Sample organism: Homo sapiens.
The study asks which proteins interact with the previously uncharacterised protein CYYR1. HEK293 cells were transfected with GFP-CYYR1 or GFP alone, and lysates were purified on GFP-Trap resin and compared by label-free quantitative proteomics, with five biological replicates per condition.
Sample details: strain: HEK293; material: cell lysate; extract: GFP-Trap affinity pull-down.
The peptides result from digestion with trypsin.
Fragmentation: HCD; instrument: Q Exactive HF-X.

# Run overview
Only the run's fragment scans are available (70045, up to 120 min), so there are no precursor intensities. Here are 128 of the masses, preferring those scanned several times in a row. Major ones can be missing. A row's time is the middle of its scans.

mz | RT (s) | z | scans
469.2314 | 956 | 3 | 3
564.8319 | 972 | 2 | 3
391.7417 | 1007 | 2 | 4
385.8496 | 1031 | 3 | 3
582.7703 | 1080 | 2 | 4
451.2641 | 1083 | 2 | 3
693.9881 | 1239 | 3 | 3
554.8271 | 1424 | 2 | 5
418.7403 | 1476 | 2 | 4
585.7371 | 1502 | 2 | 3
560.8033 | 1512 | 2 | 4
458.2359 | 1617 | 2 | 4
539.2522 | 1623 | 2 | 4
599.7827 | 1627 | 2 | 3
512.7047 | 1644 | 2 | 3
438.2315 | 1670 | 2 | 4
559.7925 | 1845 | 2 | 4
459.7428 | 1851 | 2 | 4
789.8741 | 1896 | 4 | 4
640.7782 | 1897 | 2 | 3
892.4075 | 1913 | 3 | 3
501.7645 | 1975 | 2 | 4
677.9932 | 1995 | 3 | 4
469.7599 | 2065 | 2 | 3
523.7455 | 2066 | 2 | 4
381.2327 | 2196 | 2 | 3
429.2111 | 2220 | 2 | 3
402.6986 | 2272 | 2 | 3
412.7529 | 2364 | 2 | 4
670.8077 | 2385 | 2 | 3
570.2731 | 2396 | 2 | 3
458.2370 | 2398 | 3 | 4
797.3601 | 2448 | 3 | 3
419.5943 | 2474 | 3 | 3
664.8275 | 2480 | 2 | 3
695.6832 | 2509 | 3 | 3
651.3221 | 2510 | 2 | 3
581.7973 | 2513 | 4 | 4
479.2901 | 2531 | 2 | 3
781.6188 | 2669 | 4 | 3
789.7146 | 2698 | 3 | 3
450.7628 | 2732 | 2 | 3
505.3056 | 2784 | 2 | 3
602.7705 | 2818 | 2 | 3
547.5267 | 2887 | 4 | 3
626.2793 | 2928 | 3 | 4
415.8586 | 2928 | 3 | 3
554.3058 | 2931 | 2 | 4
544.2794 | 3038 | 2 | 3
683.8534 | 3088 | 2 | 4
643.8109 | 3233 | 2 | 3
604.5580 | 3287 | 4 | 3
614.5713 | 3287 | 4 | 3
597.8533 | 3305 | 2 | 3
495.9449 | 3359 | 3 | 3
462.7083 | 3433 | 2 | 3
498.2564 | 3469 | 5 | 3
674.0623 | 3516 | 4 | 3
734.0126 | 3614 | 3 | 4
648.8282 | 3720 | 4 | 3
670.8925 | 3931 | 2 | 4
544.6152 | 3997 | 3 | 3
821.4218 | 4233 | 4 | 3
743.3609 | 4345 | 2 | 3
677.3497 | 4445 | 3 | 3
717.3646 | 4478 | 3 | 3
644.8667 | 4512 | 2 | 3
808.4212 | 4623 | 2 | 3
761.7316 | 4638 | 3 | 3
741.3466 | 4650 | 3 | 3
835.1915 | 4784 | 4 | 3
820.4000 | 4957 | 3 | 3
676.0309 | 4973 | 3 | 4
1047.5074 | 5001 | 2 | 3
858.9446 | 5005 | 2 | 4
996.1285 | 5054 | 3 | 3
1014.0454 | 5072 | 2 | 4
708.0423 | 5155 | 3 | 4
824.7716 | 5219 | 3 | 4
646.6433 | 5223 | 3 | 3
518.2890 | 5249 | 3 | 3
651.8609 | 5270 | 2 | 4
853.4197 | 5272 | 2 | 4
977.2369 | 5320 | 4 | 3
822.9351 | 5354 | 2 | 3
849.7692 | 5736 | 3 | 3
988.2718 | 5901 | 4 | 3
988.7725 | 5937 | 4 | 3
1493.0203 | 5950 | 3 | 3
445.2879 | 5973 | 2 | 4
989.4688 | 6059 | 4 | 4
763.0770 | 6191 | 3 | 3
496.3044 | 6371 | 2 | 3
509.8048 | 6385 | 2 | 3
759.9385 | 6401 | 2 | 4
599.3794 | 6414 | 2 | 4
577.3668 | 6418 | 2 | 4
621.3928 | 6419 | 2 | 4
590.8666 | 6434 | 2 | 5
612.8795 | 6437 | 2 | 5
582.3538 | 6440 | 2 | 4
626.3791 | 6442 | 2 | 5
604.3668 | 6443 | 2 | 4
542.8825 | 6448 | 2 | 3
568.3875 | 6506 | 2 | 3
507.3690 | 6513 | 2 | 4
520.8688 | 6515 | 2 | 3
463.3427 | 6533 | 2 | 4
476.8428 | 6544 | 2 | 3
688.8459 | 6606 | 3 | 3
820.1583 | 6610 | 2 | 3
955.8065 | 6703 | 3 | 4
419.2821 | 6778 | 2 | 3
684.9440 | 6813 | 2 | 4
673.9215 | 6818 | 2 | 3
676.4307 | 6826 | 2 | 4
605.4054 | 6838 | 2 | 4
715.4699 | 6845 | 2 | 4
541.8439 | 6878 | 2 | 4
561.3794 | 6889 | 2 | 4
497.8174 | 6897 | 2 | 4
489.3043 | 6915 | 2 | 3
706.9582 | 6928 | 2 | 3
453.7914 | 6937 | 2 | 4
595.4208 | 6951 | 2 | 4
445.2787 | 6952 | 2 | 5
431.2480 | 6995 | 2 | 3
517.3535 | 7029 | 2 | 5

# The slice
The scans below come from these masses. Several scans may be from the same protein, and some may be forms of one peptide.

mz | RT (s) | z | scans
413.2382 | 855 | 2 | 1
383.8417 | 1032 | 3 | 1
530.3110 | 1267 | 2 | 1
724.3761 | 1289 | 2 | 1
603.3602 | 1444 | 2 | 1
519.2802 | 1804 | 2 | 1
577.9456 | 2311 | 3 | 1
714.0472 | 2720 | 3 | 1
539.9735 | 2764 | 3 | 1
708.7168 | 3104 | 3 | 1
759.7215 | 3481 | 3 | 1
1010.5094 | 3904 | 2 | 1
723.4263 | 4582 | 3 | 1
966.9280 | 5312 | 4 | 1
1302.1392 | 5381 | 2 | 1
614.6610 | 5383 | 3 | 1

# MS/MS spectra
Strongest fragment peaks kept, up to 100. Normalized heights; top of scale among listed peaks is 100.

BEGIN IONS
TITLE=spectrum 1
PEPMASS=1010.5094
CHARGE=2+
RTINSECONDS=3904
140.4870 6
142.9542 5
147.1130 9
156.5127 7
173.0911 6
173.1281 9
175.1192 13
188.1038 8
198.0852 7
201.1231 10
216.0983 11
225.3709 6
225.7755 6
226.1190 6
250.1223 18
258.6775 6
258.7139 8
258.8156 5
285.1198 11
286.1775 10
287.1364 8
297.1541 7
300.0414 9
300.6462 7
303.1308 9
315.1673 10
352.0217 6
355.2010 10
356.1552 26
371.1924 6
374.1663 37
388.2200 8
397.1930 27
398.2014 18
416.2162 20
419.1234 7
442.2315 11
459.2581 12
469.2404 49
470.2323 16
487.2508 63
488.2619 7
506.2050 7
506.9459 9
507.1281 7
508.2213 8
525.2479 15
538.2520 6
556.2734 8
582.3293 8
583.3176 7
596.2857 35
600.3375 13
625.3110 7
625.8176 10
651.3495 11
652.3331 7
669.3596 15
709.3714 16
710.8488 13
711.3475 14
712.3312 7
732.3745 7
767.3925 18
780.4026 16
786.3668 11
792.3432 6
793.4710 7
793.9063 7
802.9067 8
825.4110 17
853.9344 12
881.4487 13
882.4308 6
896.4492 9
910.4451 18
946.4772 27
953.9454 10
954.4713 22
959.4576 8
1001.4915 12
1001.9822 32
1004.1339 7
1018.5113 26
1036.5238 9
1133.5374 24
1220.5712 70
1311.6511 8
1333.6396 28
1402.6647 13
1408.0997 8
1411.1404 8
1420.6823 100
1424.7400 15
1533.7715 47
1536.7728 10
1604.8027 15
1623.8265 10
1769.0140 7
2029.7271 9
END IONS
Leading candidate: ISNTAISISDHTALAQFCK 99%
Source protein: Trifunctional purine biosynthetic protein adenosine-3 (GART, P22102)
Matched peaks:
1420.6823  y13+
1220.5712  y11+
487.2508  b5+
469.2404  b5-H2O+
1533.7715  y14+
374.1663  internal SNTA
596.2857  y5+
1001.9822  precursor-NH3++
1333.6396  y12+
397.1930  y3+
1018.5113  y9+
1133.5374  y10+
416.2162  b4+
767.3925  y14++
250.1223  y2+
910.4451  y17++
398.2014  b4-H2O+
470.2323  b5-NH3+
709.3714  y6+
780.4026  y7+
525.2479  y4+
1424.7400  b14+
1604.8027  y15+
669.3596  b7-H2O+
711.3475  y13++ isotope
710.8488  y13++
600.3375  b6+
1402.6647  y13-H2O+
881.4487  y8+
1001.4915  precursor-H2O++
459.2581  a5+
216.0983  internal NT
285.1198  internal SNT-H2O
201.1231  b2+
315.1673  b3+
286.1775  internal TAI
1623.8265  b16+
303.1308  internal SNT
147.1130  y1+
173.1281  a2+
582.3293  b6-H2O+
188.1038  internal NT-CO
287.1364  internal NTA
802.9067  y15++
508.2213  y4-NH3+
1311.6511  b13+
388.2200  a4+
198.0852  internal NT-H2O
583.3176  b6-NH3+
297.1541  b3-H2O+
793.9063  y15-H2O++
173.0911  internal TA

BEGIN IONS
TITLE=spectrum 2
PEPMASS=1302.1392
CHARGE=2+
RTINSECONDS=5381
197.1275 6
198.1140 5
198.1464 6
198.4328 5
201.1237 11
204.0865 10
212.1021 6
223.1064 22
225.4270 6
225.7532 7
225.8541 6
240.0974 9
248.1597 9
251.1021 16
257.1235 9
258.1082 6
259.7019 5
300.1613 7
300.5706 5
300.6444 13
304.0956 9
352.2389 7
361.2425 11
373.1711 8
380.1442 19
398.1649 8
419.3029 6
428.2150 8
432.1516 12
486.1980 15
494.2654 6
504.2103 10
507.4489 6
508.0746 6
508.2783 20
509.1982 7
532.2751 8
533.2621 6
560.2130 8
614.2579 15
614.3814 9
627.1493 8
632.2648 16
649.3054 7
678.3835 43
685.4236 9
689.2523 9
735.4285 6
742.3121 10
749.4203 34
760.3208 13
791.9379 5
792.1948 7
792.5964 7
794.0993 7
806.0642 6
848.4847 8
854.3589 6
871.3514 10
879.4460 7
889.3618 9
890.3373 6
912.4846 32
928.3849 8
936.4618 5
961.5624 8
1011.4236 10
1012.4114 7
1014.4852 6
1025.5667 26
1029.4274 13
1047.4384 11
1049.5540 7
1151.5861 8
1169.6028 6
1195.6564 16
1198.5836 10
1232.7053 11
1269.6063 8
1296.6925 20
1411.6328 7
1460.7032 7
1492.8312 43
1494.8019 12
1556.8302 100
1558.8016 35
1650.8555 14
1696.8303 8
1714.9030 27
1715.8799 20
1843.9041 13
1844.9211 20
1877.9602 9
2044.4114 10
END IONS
Leading candidate: TVDGMQQEGTPYTGILYAGIM[Oxidation]LTK 99%
Source protein: Trifunctional purine biosynthetic protein adenosine-3 (GART, P22102)
Matched peaks:
1556.8302  y14+
678.3835  y6+
1492.8312  y14-CH4SO+
749.4203  y7+
912.4846  y8+
1714.9030  y16+
1025.5667  y9+
508.2783  y4+
632.2648  b6+
486.1980  b5-H2O+
614.2579  b6-H2O+
1029.4274  b10-H2O+
760.3208  b7+
432.1516  internal DGMQ
201.1237  b2+
361.2425  y3+
1047.4384  b10+
871.3514  b8-H2O+
504.2103  b5+
742.3121  b7-H2O+
614.3814  y6-CH4SO+
240.0974  internal QE-H2O
257.1235  internal QQ
889.3618  b8+
304.0956  internal DGM
248.1597  y2+
685.4236  y7-CH4SO+
961.5624  y9-CH4SO+
532.2751  internal PYTGI
928.3849  b9-H2O+
848.4847  y8-CH4SO+
373.1711  b4+
258.1082  internal QE

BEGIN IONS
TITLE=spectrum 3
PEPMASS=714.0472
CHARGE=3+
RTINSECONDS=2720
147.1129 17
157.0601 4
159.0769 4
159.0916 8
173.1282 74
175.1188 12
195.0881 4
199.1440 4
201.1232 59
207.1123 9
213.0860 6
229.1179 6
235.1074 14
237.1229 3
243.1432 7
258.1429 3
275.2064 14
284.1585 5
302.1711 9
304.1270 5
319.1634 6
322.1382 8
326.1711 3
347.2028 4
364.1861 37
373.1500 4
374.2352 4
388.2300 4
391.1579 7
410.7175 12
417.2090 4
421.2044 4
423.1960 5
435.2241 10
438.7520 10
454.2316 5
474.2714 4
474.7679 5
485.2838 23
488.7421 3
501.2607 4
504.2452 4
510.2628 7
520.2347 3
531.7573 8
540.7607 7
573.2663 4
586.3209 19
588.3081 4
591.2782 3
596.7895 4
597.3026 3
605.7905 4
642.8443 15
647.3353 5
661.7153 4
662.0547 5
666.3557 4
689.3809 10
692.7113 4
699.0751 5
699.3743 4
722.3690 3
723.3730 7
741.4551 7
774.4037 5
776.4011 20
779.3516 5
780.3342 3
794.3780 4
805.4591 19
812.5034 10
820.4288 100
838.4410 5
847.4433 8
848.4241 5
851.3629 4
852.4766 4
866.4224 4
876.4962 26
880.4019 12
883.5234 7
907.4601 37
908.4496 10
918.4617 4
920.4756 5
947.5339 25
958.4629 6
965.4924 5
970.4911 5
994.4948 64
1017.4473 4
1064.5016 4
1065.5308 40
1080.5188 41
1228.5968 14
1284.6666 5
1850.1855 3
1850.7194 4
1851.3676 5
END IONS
Leading candidate: SLTYKESGVDIAAGNM[Oxidation]LVKK 99%
Source protein: Trifunctional purine biosynthetic protein adenosine-3 (GART, P22102)
Matched peaks:
173.1282  a2+
201.1232  b2+
1080.5188  b10+
876.4962  y8+
947.5339  y9+
805.4591  y7+
147.1129  y1+
275.2064  y2+
812.5034  y8-CH4SO+
438.7520  y8++
302.1711  b3+
531.7573  b10-H2O++
540.7607  b10++
848.4241  b8-H2O+
774.4037  y15++
284.1585  b3-H2O+
965.4924  b9+
474.2714  y9++
692.7113  precursor-CH4SO+++
421.2044  internal YKE
866.4224  b8+
588.3081  b11-H2O++
722.3690  b6+
597.3026  b11++

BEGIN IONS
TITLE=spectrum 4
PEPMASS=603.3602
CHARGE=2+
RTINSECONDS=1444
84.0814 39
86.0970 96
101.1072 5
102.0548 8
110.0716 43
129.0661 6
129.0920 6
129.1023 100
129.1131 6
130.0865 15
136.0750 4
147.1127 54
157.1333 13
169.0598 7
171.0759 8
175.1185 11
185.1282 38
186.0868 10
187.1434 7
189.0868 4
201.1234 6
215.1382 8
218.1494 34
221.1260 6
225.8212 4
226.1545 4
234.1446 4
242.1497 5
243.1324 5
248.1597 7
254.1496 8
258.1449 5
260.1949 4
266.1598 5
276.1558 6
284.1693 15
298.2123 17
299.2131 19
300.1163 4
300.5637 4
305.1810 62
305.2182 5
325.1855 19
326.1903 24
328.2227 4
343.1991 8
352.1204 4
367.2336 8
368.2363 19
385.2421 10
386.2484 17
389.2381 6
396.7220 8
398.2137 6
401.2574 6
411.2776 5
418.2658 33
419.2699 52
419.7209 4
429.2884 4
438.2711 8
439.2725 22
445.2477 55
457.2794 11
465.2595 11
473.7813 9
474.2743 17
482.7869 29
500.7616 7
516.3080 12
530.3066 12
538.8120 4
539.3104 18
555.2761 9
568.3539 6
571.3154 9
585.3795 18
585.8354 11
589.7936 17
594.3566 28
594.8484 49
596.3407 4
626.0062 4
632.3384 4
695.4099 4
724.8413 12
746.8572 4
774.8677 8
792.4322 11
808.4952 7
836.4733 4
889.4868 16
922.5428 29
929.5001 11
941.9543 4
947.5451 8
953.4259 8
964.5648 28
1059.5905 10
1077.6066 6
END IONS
Leading candidate: AGIPTRVINHK 99%
Source protein: Trifunctional purine biosynthetic protein adenosine-3 (GART, P22102)
Matched peaks:
129.1023  y1-H2O+
86.0970  imm. L/I
147.1127  y1+
594.8484  precursor-NH3++
110.0716  imm. H
84.0814  imm. K-NH3
482.7869  y8++
922.5428  b9+
594.3566  precursor-H2O++
964.5648  y8+
474.2743  y8-NH3++
284.1693  y2+
130.0865  y1-NH3+
530.3066  b10++
1059.5905  b10+
473.7813  y8-H2O++
947.5451  y8-NH3+
808.4952  b8+
129.0661  b2+
398.2137  y3+
568.3539  a6+
129.1131  imm. R
101.1072  imm. K
266.1598  y2-H2O+
242.1497  b3+
596.3407  b6+
695.4099  b7+

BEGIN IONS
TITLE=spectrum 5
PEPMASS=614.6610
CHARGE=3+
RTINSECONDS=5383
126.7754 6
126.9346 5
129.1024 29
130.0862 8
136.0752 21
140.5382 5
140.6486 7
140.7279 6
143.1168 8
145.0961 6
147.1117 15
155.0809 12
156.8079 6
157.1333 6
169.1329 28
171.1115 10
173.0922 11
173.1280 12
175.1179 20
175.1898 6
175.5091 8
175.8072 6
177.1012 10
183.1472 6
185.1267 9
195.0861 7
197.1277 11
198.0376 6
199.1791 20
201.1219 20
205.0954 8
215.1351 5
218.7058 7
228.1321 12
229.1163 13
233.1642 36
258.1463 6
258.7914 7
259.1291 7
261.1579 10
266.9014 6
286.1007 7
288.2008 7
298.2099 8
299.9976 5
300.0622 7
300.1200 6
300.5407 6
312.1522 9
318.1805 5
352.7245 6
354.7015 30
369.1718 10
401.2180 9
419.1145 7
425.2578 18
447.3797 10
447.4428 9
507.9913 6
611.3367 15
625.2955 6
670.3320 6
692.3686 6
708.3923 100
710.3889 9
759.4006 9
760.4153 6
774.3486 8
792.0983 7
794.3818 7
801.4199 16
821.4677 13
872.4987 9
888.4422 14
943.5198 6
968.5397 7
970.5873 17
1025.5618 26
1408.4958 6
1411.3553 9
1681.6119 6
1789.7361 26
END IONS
Leading candidate: FGPVDSTLGFLPWHIR 99%
Source protein: Dehydrodolichyl diphosphate synthase complex subunit NUS1 (NUS1, Q96E22)
Matched peaks:
708.3923  y5+
354.7015  y5++
1025.5618  y8+
175.1179  y1+
425.2578  y3+
611.3367  y4+
821.4677  y6+
177.1012  a2+
369.1718  internal GPVD
312.1522  internal PVD
401.2180  b4+
205.0954  b2+
288.2008  y2+
968.5397  y7+
318.1805  internal LGF

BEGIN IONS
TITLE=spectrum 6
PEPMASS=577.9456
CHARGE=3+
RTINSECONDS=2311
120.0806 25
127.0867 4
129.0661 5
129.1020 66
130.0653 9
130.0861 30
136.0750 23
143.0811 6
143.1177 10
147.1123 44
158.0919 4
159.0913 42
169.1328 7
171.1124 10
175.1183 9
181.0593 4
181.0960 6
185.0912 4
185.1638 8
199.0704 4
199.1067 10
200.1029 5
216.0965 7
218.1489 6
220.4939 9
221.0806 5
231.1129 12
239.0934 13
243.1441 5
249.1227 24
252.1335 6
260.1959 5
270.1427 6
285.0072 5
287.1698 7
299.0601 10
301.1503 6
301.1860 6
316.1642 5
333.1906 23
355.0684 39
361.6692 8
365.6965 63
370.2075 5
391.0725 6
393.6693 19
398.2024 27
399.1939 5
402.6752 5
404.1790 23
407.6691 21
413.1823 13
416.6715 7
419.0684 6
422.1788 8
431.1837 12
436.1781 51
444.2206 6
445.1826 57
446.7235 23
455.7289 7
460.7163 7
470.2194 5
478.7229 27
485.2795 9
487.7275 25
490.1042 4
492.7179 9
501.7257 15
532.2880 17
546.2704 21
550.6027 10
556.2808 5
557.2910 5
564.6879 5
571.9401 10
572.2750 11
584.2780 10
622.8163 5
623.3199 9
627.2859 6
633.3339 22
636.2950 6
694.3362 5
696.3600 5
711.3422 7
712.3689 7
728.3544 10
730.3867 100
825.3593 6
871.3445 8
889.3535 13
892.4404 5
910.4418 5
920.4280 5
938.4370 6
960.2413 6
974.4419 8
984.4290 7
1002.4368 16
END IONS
Leading candidate: EFM[Oxidation]DRHGIPTAQWK 99%
Source protein: Trifunctional purine biosynthetic protein adenosine-3 (GART, P22102)
Matched peaks:
730.3867  y6+
129.1020  y1-H2O+
365.6965  y6++
445.1826  b7++
436.1781  b7-H2O++
147.1123  y1+
159.0913  imm. W
130.0861  y1-NH3+
398.2024  internal PTAQ
120.0806  imm. F
249.1227  a2+
333.1906  y2+
633.3339  y5+
407.6691  b6-H2O++
532.2880  y4+
1002.4368  b8+
501.7257  b8++
889.3535  b7+
572.2750  precursor-NH3+++
171.1124  internal GI
728.3544  y12++
199.1067  internal PT
143.1177  internal GI-CO
584.2780  internal PTAQW
571.9401  precursor-H2O+++
492.7179  b8-H2O++
871.3445  b7-H2O+
974.4419  a8+
712.3689  y6-H2O+
984.4290  b8-H2O+
416.6715  b6++
181.0960  internal PT-H2O
270.1427  internal PTA
301.1503  internal TAQ
627.2859  b11-H2O++
444.2206  y3-NH3+
636.2950  b11++
252.1335  internal PTA-H2O
825.3593  b7-CH4SO+
316.1642  y2-NH3+
200.1029  internal AQ
696.3600  y12-CH4SO++

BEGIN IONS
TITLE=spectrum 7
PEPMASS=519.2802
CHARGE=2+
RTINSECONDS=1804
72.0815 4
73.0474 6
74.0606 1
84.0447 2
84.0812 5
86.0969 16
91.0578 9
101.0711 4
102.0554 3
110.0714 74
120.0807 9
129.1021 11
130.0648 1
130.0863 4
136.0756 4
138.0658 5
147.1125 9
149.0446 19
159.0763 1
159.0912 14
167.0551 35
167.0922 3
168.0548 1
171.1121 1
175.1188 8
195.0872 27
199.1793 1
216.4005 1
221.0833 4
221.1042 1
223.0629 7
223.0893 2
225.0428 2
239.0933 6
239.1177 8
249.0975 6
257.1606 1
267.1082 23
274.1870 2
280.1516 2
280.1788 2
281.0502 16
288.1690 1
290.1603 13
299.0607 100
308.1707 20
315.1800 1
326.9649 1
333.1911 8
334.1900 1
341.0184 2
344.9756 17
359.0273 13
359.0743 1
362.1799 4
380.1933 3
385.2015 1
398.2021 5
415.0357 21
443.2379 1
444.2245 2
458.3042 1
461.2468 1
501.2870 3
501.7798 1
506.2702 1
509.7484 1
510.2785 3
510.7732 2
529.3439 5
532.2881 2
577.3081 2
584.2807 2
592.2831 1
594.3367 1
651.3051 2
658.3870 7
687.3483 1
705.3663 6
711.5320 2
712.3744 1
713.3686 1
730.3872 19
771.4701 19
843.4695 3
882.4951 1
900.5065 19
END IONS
Compared with scan 6, this peptide measures about 694.27 Da lighter. The peaks in common include that scan's y1+, y2+, y4+ and y6+. Shifted by that mass: that scan's b7+ to 195.0872 (b2+ here), b8+ to 308.1707 (b3+ here).
Leading candidate: HGIPTAQWK 99%
Source protein: Trifunctional purine biosynthetic protein adenosine-3 (GART, P22102)
Matched peaks:
110.0714  imm. H
195.0872  b2+
308.1707  b3+
730.3872  y6+
86.0969  imm. L/I
159.0912  imm. W
290.1603  b3-H2O+
129.1021  y1-H2O+
147.1125  y1+
333.1911  y2+
705.3663  b7+
398.2021  internal PTAQ
84.0812  imm. K-NH3
101.0711  imm. Q
130.0863  y1-NH3+
510.2785  precursor-H2O++
843.4695  y7+
167.0922  a2+
84.0447  imm. Q-NH3
532.2881  y4+
577.3081  b6+
280.1516  b6-H2O++
444.2245  y3-NH3+
584.2807  internal PTAQW
280.1788  a3+
443.2379  y3-H2O+
461.2468  y3+
315.1800  y2-H2O+
506.2702  b5+
712.3744  y6-H2O+
74.0606  imm. T

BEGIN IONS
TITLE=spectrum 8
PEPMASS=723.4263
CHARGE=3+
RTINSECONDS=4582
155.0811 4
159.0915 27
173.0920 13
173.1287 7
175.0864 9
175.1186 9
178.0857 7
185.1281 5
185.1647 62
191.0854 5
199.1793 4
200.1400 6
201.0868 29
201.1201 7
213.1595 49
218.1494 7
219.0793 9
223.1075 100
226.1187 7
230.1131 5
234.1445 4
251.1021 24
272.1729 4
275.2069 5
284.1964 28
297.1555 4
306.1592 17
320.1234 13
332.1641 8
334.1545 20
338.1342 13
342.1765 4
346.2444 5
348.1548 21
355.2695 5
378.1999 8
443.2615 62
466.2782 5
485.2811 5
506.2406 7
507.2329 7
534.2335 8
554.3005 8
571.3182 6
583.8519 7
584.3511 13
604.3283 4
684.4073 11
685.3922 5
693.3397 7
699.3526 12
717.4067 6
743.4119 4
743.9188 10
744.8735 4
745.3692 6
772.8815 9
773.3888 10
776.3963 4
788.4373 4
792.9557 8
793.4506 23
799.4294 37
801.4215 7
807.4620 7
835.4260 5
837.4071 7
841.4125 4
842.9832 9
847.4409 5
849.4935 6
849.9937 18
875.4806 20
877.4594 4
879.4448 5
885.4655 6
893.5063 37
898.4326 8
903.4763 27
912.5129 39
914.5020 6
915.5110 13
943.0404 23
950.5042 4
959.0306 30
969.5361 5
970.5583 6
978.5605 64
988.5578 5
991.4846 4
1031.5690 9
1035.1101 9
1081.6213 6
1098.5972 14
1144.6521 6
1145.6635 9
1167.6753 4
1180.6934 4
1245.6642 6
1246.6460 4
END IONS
Leading candidate: VLAVTAIRENLISALEEAKK 99%
Source protein: Trifunctional purine biosynthetic protein adenosine-3 (GART, P22102)
Matched peaks:
978.5605  y18++
185.1647  a2+
213.1595  b2+
893.5063  y16++
284.1964  b3+
943.0404  y17++
875.4806  y8+
842.9832  y15++
807.4620  y14++
970.5583  y9-H2O+
717.4067  y6+
275.2069  y2+
346.2444  y3+
988.5578  y9+
604.3283  y5+
1180.6934  b11+
Probably co-isolated: SYSMIVNNLLKPISVEGSSK, 3+, precursor 722.72. Ions: y2+ 234.1445, b2+ 251.1021, b3+ 338.1342, y4+ 378.1999, y7+ 693.3397, y9+ 903.4763, y10+ 1031.5690, y11+ 1144.6521

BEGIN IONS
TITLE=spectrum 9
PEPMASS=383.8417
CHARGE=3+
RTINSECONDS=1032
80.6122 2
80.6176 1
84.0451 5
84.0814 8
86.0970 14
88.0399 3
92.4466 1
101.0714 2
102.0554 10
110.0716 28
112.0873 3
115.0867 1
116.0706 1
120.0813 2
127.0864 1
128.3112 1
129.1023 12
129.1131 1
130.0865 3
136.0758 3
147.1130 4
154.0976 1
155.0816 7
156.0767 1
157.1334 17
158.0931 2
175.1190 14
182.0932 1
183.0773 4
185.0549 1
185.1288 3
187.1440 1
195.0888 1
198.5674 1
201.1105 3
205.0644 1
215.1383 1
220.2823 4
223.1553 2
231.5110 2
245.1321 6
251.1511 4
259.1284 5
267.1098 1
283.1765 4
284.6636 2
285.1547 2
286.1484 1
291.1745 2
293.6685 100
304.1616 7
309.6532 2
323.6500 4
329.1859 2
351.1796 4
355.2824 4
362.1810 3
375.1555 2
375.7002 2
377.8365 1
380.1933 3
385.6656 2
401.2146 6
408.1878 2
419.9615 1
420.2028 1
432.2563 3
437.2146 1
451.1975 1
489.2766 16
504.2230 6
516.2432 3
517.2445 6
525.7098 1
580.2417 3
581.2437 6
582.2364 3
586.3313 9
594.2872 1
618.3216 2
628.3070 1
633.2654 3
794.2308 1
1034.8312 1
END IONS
Leading candidate: HLEHECPER 99%
Source protein: TNF receptor-associated factor 2 (TRAF2, Q12933)
Matched peaks:
110.0716  imm. H
175.1190  y1+
86.0970  imm. L/I
102.0554  imm. E
304.1616  y2+
401.2146  y3+
504.2230  y4+
84.0451  imm. E-H2O
259.1284  b4++
323.6500  b5++
251.1511  b2+
362.1810  b3-H2O+
633.2654  y5+
112.0873  imm. R-NH3
201.1105  y3++
380.1933  b3+
385.6656  y6++
375.1555  b6++
158.0931  y1-NH3+
223.1553  a2+
129.1131  imm. R
377.8365  precursor-H2O+++
286.1484  y2-H2O+

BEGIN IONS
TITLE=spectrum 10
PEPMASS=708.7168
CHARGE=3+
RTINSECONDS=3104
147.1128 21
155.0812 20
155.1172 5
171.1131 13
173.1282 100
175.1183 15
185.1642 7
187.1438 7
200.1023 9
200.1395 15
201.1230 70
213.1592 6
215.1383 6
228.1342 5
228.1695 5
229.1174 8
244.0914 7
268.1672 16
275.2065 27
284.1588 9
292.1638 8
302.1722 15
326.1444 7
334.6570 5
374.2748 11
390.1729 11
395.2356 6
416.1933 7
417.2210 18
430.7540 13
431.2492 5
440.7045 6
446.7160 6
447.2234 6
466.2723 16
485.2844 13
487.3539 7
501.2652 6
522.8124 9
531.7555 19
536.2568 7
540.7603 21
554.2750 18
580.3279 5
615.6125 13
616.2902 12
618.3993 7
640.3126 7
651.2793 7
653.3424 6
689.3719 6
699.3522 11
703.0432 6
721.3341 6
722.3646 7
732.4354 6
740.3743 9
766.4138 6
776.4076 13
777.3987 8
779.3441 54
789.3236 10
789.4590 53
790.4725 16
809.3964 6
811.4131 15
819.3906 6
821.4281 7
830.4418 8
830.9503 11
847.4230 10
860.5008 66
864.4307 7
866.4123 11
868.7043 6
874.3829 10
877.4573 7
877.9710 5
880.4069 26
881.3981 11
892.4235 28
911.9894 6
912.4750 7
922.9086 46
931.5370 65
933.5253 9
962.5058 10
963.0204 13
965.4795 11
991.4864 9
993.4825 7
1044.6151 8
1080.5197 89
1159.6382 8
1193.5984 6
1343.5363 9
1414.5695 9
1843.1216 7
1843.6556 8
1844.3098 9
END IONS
Compared with scan 3, this peptide measures about 15.99 Da lighter. The peaks in common include scan 3's b3+, b6+, b8+, b9+, b10+, b10++, y1+ and y2+. Moved by the same mass, divided by the ion's charge: that scan's y7+ to 789.4590, y8+ to 860.5008, y8++ to 430.7540, y9+ to 931.5370, y9++ to 466.2723.
Leading candidate: SLTYKESGVDIAAGNMLVKK 99%
Source protein: Trifunctional purine biosynthetic protein adenosine-3 (GART, P22102)
Matched peaks:
173.1282  a2+
1080.5197  b10+
201.1230  b2+
860.5008  y8+
931.5370  y9+
789.4590  y7+
275.2065  y2+
147.1128  y1+
540.7603  b10++
531.7555  b10-H2O++
466.2723  y9++
302.1722  b3+
430.7540  y8++
374.2748  y3+
866.4123  b8+
965.4795  b9+
962.5058  y18++
522.8124  y10++
200.1023  internal AAG
284.1588  b3-H2O+
1044.6151  y10+
1159.6382  y11+
229.1174  internal DI
292.1638  internal YK
187.1438  internal LT-CO
416.1933  internal GNML
722.3646  b6+
618.3993  y5+
185.1642  internal LV-CO
487.3539  y4+
395.2356  y7++
732.4354  y6+
911.9894  y17++
447.2234  b4-H2O+
819.3906  b16++
809.3964  b7+
766.4138  y15++
215.1383  internal LT
213.1592  internal LV
1193.5984  b11+
703.0432  precursor-NH3+++
228.1695  internal VK
580.3279  y11++

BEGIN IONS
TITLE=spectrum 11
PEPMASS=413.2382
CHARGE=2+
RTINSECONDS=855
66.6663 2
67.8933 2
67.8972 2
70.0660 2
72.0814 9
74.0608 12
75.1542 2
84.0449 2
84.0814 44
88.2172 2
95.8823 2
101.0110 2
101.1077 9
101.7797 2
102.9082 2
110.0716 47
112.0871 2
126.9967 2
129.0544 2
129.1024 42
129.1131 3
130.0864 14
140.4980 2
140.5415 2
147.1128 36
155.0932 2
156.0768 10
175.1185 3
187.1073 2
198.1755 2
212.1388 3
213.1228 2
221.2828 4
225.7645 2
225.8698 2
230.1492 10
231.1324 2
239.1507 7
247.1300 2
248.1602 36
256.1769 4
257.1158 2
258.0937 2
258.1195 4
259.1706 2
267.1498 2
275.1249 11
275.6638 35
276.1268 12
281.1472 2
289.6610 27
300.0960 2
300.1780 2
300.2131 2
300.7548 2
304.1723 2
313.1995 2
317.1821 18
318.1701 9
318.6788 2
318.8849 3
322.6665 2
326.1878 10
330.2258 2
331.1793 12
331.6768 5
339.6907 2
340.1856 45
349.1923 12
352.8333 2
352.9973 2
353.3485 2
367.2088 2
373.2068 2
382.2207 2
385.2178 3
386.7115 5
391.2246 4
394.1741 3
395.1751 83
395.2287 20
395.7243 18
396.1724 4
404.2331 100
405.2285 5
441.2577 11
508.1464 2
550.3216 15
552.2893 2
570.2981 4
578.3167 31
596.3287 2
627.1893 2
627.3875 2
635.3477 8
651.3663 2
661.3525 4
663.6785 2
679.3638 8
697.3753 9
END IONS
Leading candidate: VRGQHTK 99%
Source protein: Small ribosomal subunit protein uS13 (RPS18, P62269)
Matched peaks:
404.2331  precursor-H2O++
110.0716  imm. H
340.1856  b6++
84.0814  imm. K-NH3
129.1024  y1-H2O+
147.1128  y1+
248.1602  y2+
578.3167  b5+
289.6610  b5++
550.3216  a5+
130.0864  y1-NH3+
74.0608  imm. T
331.1793  b6-H2O++
441.2577  b4+
230.1492  y2-H2O+
101.1077  imm. K
72.0814  imm. V
679.3638  b6+
239.1507  b2-NH3+
570.2981  y5+
661.3525  b6-H2O+
256.1769  b2+
129.1131  imm. R
385.2178  y3+
281.1472  b5-NH3++
367.2088  y3-H2O+
552.2893  y5-H2O+
112.0871  imm. R-NH3
313.1995  b3+
231.1324  y2-NH3+
84.0449  imm. Q-NH3
651.3663  a6+

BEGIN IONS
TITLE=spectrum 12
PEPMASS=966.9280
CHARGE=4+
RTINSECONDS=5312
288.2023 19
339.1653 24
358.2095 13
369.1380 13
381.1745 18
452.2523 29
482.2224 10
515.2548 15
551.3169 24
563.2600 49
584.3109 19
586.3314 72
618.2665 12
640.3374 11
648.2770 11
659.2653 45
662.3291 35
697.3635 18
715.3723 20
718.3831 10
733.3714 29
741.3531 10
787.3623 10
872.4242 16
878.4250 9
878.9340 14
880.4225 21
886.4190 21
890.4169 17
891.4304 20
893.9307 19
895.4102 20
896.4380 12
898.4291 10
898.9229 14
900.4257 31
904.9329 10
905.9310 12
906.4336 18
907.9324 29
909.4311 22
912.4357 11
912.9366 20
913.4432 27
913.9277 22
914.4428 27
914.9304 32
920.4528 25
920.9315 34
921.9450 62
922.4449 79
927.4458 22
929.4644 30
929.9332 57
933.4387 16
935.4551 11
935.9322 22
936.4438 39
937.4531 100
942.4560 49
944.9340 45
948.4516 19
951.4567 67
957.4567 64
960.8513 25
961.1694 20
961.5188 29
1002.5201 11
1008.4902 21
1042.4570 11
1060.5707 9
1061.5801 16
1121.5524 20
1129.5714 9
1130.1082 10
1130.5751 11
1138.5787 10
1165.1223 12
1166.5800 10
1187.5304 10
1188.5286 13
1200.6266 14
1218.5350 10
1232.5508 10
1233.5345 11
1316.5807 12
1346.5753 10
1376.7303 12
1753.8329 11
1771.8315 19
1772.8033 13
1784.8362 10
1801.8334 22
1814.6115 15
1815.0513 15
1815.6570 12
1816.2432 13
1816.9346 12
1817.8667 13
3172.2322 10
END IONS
Leading candidate: ACGKAGCALLGGETAEM[Oxidation]PDMYPPGEYDLAGFAVGAMER 30% or ACGKAGCALLGGETAEMPDM[Oxidation]YPPGEYDLAGFAVGAMER 30% or something unlisted 40%
These differ only in where the modification sits.
Source protein: Trifunctional purine biosynthetic protein adenosine-3 (GART, P22102), if the peptide is right
Matched peaks for the leading candidate:
937.4531  y9+
563.2600  y5+
662.3291  y6+
733.3714  y7+
927.4458  b11-H2O+
1008.4902  y10+
880.4225  y8+
890.4169  y17++
1233.5345  b25++

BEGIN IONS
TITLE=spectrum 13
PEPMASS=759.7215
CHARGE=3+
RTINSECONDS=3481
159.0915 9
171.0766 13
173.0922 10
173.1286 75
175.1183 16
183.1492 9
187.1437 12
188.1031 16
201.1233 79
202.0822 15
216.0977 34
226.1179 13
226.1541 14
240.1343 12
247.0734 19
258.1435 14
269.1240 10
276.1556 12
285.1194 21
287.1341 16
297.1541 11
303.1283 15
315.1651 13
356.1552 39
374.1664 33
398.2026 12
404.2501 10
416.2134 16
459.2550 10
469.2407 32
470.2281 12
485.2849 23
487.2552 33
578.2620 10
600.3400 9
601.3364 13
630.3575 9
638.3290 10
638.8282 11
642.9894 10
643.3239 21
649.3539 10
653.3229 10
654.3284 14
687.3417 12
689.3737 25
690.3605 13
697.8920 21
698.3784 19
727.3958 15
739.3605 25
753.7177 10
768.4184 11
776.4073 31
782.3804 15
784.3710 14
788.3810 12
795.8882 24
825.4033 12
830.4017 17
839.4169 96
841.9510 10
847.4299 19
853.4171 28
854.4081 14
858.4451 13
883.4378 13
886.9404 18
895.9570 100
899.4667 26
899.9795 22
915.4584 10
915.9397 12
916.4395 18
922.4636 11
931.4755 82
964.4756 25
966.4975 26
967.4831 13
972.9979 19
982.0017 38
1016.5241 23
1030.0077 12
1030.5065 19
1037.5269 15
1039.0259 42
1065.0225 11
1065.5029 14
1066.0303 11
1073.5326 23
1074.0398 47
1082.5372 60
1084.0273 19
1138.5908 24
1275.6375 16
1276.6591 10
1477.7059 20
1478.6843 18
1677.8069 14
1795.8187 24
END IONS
Compared with scan 1, this peptide measures about 257.14 Da heavier. Shared peaks include that scan's b2+, b3+, b4+, b5+ and b6+. Moved by the same mass: that scan's y1+ to 404.2501 (y3+ here), y3+ to 654.3284 (y5+ here), y4+ to 782.3804 (y6+ here), y5+ to 853.4171 (y7+ here), y6+ to 966.4975 (y8+ here).
Leading candidate: ISNTAISISDHTALAQFCKEK 99%
Source protein: Trifunctional purine biosynthetic protein adenosine-3 (GART, P22102)
Matched peaks:
895.9570  y16++
839.4169  y15++
931.4755  y17++
201.1233  b2+
173.1286  a2+
1082.5372  y20++
1074.0398  y20-NH3++
1039.0259  y19++
982.0017  y18++
216.0977  internal NT
487.2552  b5+
374.1664  internal SNTA
469.2407  b5-H2O+
853.4171  y7+
966.4975  y8+
739.3605  y13++
1138.5908  y10+
795.8882  y14++
1073.5326  y20-H2O++
285.1194  internal SNT-H2O
1477.7059  y13+
972.9979  y18-H2O++
1030.5065  y19-NH3++
886.9404  y16-H2O++
830.4017  y15-H2O++
188.1031  internal NT-CO
416.2134  b4+
287.1341  internal NTA
1275.6375  y11+
782.3804  y6+
202.0822  internal SN
303.1283  internal SNT
1677.8069  y15+
654.3284  y5+
258.1435  y2-H2O+
315.1651  b3+
1030.0077  y19-H2O++
470.2281  b5-NH3+
276.1556  y2+
398.2026  b4-H2O+
1066.0303  b20++
638.8282  y11++ isotope
297.1541  b3-H2O+
922.4636  y17-H2O++
269.1240  internal NTA-H2O
638.3290  y11++
404.2501  y3+
459.2550  a5+
173.0922  internal TA
753.7177  precursor-H2O+++
600.3400  b6+

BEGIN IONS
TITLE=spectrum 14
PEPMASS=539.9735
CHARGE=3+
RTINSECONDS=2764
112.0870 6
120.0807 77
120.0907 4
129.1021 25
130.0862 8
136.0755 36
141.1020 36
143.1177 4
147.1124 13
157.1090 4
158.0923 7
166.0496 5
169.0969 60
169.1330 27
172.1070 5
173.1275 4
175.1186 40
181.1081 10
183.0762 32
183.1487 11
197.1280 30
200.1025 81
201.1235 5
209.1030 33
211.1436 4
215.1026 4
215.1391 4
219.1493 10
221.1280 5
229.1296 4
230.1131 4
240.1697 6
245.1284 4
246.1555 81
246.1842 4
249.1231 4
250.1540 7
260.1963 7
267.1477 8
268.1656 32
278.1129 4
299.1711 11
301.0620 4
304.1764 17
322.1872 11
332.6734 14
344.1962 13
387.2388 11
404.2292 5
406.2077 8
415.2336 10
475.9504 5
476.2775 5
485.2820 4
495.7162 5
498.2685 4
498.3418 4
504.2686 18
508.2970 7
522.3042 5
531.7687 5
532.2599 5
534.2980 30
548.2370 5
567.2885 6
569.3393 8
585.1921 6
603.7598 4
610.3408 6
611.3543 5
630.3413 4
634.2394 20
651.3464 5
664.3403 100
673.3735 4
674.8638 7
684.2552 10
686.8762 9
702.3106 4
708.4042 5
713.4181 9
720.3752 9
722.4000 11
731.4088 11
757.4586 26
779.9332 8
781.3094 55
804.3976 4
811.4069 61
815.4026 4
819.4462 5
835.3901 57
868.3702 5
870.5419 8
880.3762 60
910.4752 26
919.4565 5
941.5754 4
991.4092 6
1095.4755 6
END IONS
Leading candidate: RIEGLIEREYLAR 99%
Source protein: Cullin-3 (CUL3, Q13618)
Matched peaks:
246.1555  y2+
175.1186  y1+
136.0755  imm. Y
534.2980  precursor-NH3+++
731.4088  y12++
722.4000  b12++
686.8762  b11++
569.3393  b5+
158.0923  y1-NH3+
674.8638  y11++
610.3408  y10++
112.0870  imm. R-NH3
651.3464  y5+
522.3042  y4+
404.2292  y6++
919.4565  y7-NH3+
157.1090  y1-H2O+
630.3413  b10++
229.1296  y2-NH3+

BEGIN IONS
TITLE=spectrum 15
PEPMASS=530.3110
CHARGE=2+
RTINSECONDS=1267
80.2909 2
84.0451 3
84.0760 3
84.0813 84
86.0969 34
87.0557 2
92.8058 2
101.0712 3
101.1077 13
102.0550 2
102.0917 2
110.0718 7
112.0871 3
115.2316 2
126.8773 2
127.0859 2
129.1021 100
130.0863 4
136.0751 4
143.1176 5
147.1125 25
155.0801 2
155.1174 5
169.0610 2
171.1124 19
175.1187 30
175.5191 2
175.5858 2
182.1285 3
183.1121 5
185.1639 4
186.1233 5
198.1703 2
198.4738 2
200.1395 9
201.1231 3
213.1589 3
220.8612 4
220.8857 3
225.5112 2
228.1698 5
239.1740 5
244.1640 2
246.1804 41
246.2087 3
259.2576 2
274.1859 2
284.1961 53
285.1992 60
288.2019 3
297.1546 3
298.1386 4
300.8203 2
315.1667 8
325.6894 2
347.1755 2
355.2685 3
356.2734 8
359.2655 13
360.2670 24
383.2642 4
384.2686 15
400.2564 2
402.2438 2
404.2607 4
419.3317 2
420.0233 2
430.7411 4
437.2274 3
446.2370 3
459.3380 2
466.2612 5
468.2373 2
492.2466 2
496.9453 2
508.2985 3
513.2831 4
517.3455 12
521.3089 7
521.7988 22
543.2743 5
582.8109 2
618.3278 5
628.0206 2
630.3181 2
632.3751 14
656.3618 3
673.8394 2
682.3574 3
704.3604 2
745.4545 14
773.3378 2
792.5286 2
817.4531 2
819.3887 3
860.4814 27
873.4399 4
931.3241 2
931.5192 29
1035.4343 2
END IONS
Leading candidate: KADIDLTKR 99%
Source protein: Small ribosomal subunit protein uS13 (RPS18, P62269)
Matched peaks:
84.0813  imm. K-NH3
86.0969  imm. L/I
175.1187  y1+
931.5192  y8+
860.4814  y7+
521.7988  precursor-NH3++
745.4545  y6+
632.3751  y5+
101.1077  a1+
517.3455  y4+
200.1395  b2+
315.1667  b3+
521.3089  precursor-H2O++
466.2612  y8++
183.1121  b2-NH3+
543.2743  b5+
404.2607  y3+
298.1386  b3-NH3+
430.7411  y7++
112.0871  imm. R-NH3
656.3618  b6+
182.1285  b2-H2O+
297.1546  b3-H2O+

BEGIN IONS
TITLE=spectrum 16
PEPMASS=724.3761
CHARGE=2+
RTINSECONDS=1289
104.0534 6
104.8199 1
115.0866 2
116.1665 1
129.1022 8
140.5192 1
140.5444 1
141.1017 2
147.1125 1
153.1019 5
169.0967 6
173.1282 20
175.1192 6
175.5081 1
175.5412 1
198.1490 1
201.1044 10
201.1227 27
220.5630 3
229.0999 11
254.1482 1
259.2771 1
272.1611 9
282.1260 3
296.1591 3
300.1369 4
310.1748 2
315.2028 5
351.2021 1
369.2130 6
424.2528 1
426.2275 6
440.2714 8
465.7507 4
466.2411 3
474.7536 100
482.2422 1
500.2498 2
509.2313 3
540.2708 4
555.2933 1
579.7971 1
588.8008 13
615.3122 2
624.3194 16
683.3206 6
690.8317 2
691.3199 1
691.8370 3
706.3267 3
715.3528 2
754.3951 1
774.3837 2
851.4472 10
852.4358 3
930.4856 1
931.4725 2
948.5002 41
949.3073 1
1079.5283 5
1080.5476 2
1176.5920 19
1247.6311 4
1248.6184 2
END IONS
Leading candidate: TVAPMPPAQDHKR 99%
Source protein: Trifunctional purine biosynthetic protein adenosine-3 (GART, P22102)
Matched peaks:
474.7536  y8++
948.5002  y8+
201.1227  b2+
173.1282  a2+
1176.5920  y10+
624.3194  y11++
588.8008  y10++
229.0999  internal PM
201.1044  internal PM-CO
851.4472  y7+
272.1611  b3+
440.2714  y3+
169.0967  internal AP
175.1192  y1+
426.2275  y7++
369.2130  b4+
104.0534  imm. M
1247.6311  y11+
465.7507  y8-H2O++
540.2708  y9++
300.1369  internal APM
466.2411  y8-NH3++
509.2313  internal PPAQD
615.3122  y11-H2O++
141.1017  internal AP-CO
500.2498  b5+
931.4725  y8-NH3+
579.7971  y10-H2O++
930.4856  y8-H2O+
254.1482  b3-H2O+
754.3951  y6+
482.2422  b5-H2O+
351.2021  b4-H2O+

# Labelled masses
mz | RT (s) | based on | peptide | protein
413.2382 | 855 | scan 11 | VRGQHTK | RPS18
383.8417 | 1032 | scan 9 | HLEHECPER | TRAF2
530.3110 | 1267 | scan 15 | KADIDLTKR | RPS18
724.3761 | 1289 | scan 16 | TVAPMPPAQDHKR | GART
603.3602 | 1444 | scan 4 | AGIPTRVINHK | GART
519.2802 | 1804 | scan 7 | HGIPTAQWK | GART
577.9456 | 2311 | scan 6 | EFM[Oxidation]DRHGIPTAQWK | GART
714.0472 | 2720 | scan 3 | SLTYKESGVDIAAGNM[Oxidation]LVKK | GART
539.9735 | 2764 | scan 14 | RIEGLIEREYLAR | CUL3
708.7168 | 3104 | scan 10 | SLTYKESGVDIAAGNMLVKK | GART
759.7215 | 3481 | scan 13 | ISNTAISISDHTALAQFCKEK | GART
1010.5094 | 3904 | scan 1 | ISNTAISISDHTALAQFCK | GART
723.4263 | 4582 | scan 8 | VLAVTAIRENLISALEEAKK | GART
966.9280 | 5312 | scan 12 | ACGKAGCALLGGETAEM[Oxidation]PDMYPPGEYDLAGFAVGAMER (only a guess) | GART, if the peptide is right
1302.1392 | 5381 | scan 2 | TVDGMQQEGTPYTGILYAGIM[Oxidation]LTK | GART
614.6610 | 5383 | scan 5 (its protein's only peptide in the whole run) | FGPVDSTLGFLPWHIR | NUS1 (rests on one peptide)

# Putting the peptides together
- Scans 1, 2, 3, 4, 6, 7, 8, 10, 13 and 16: 9 peptides of Trifunctional purine biosynthetic protein adenosine-3 (GART, P22102). These scans cover residues 45-65, 112-125, 208-220, 258-281, 386-405, 434-453 and 856-866 of its 1010 residues. Scan 12 may belong here too.
- Scans 11 and 15: 2 peptides of Small ribosomal subunit protein uS13 (RPS18, P62269). These scans cover residues 47-55 and 131-137 of its 152 residues.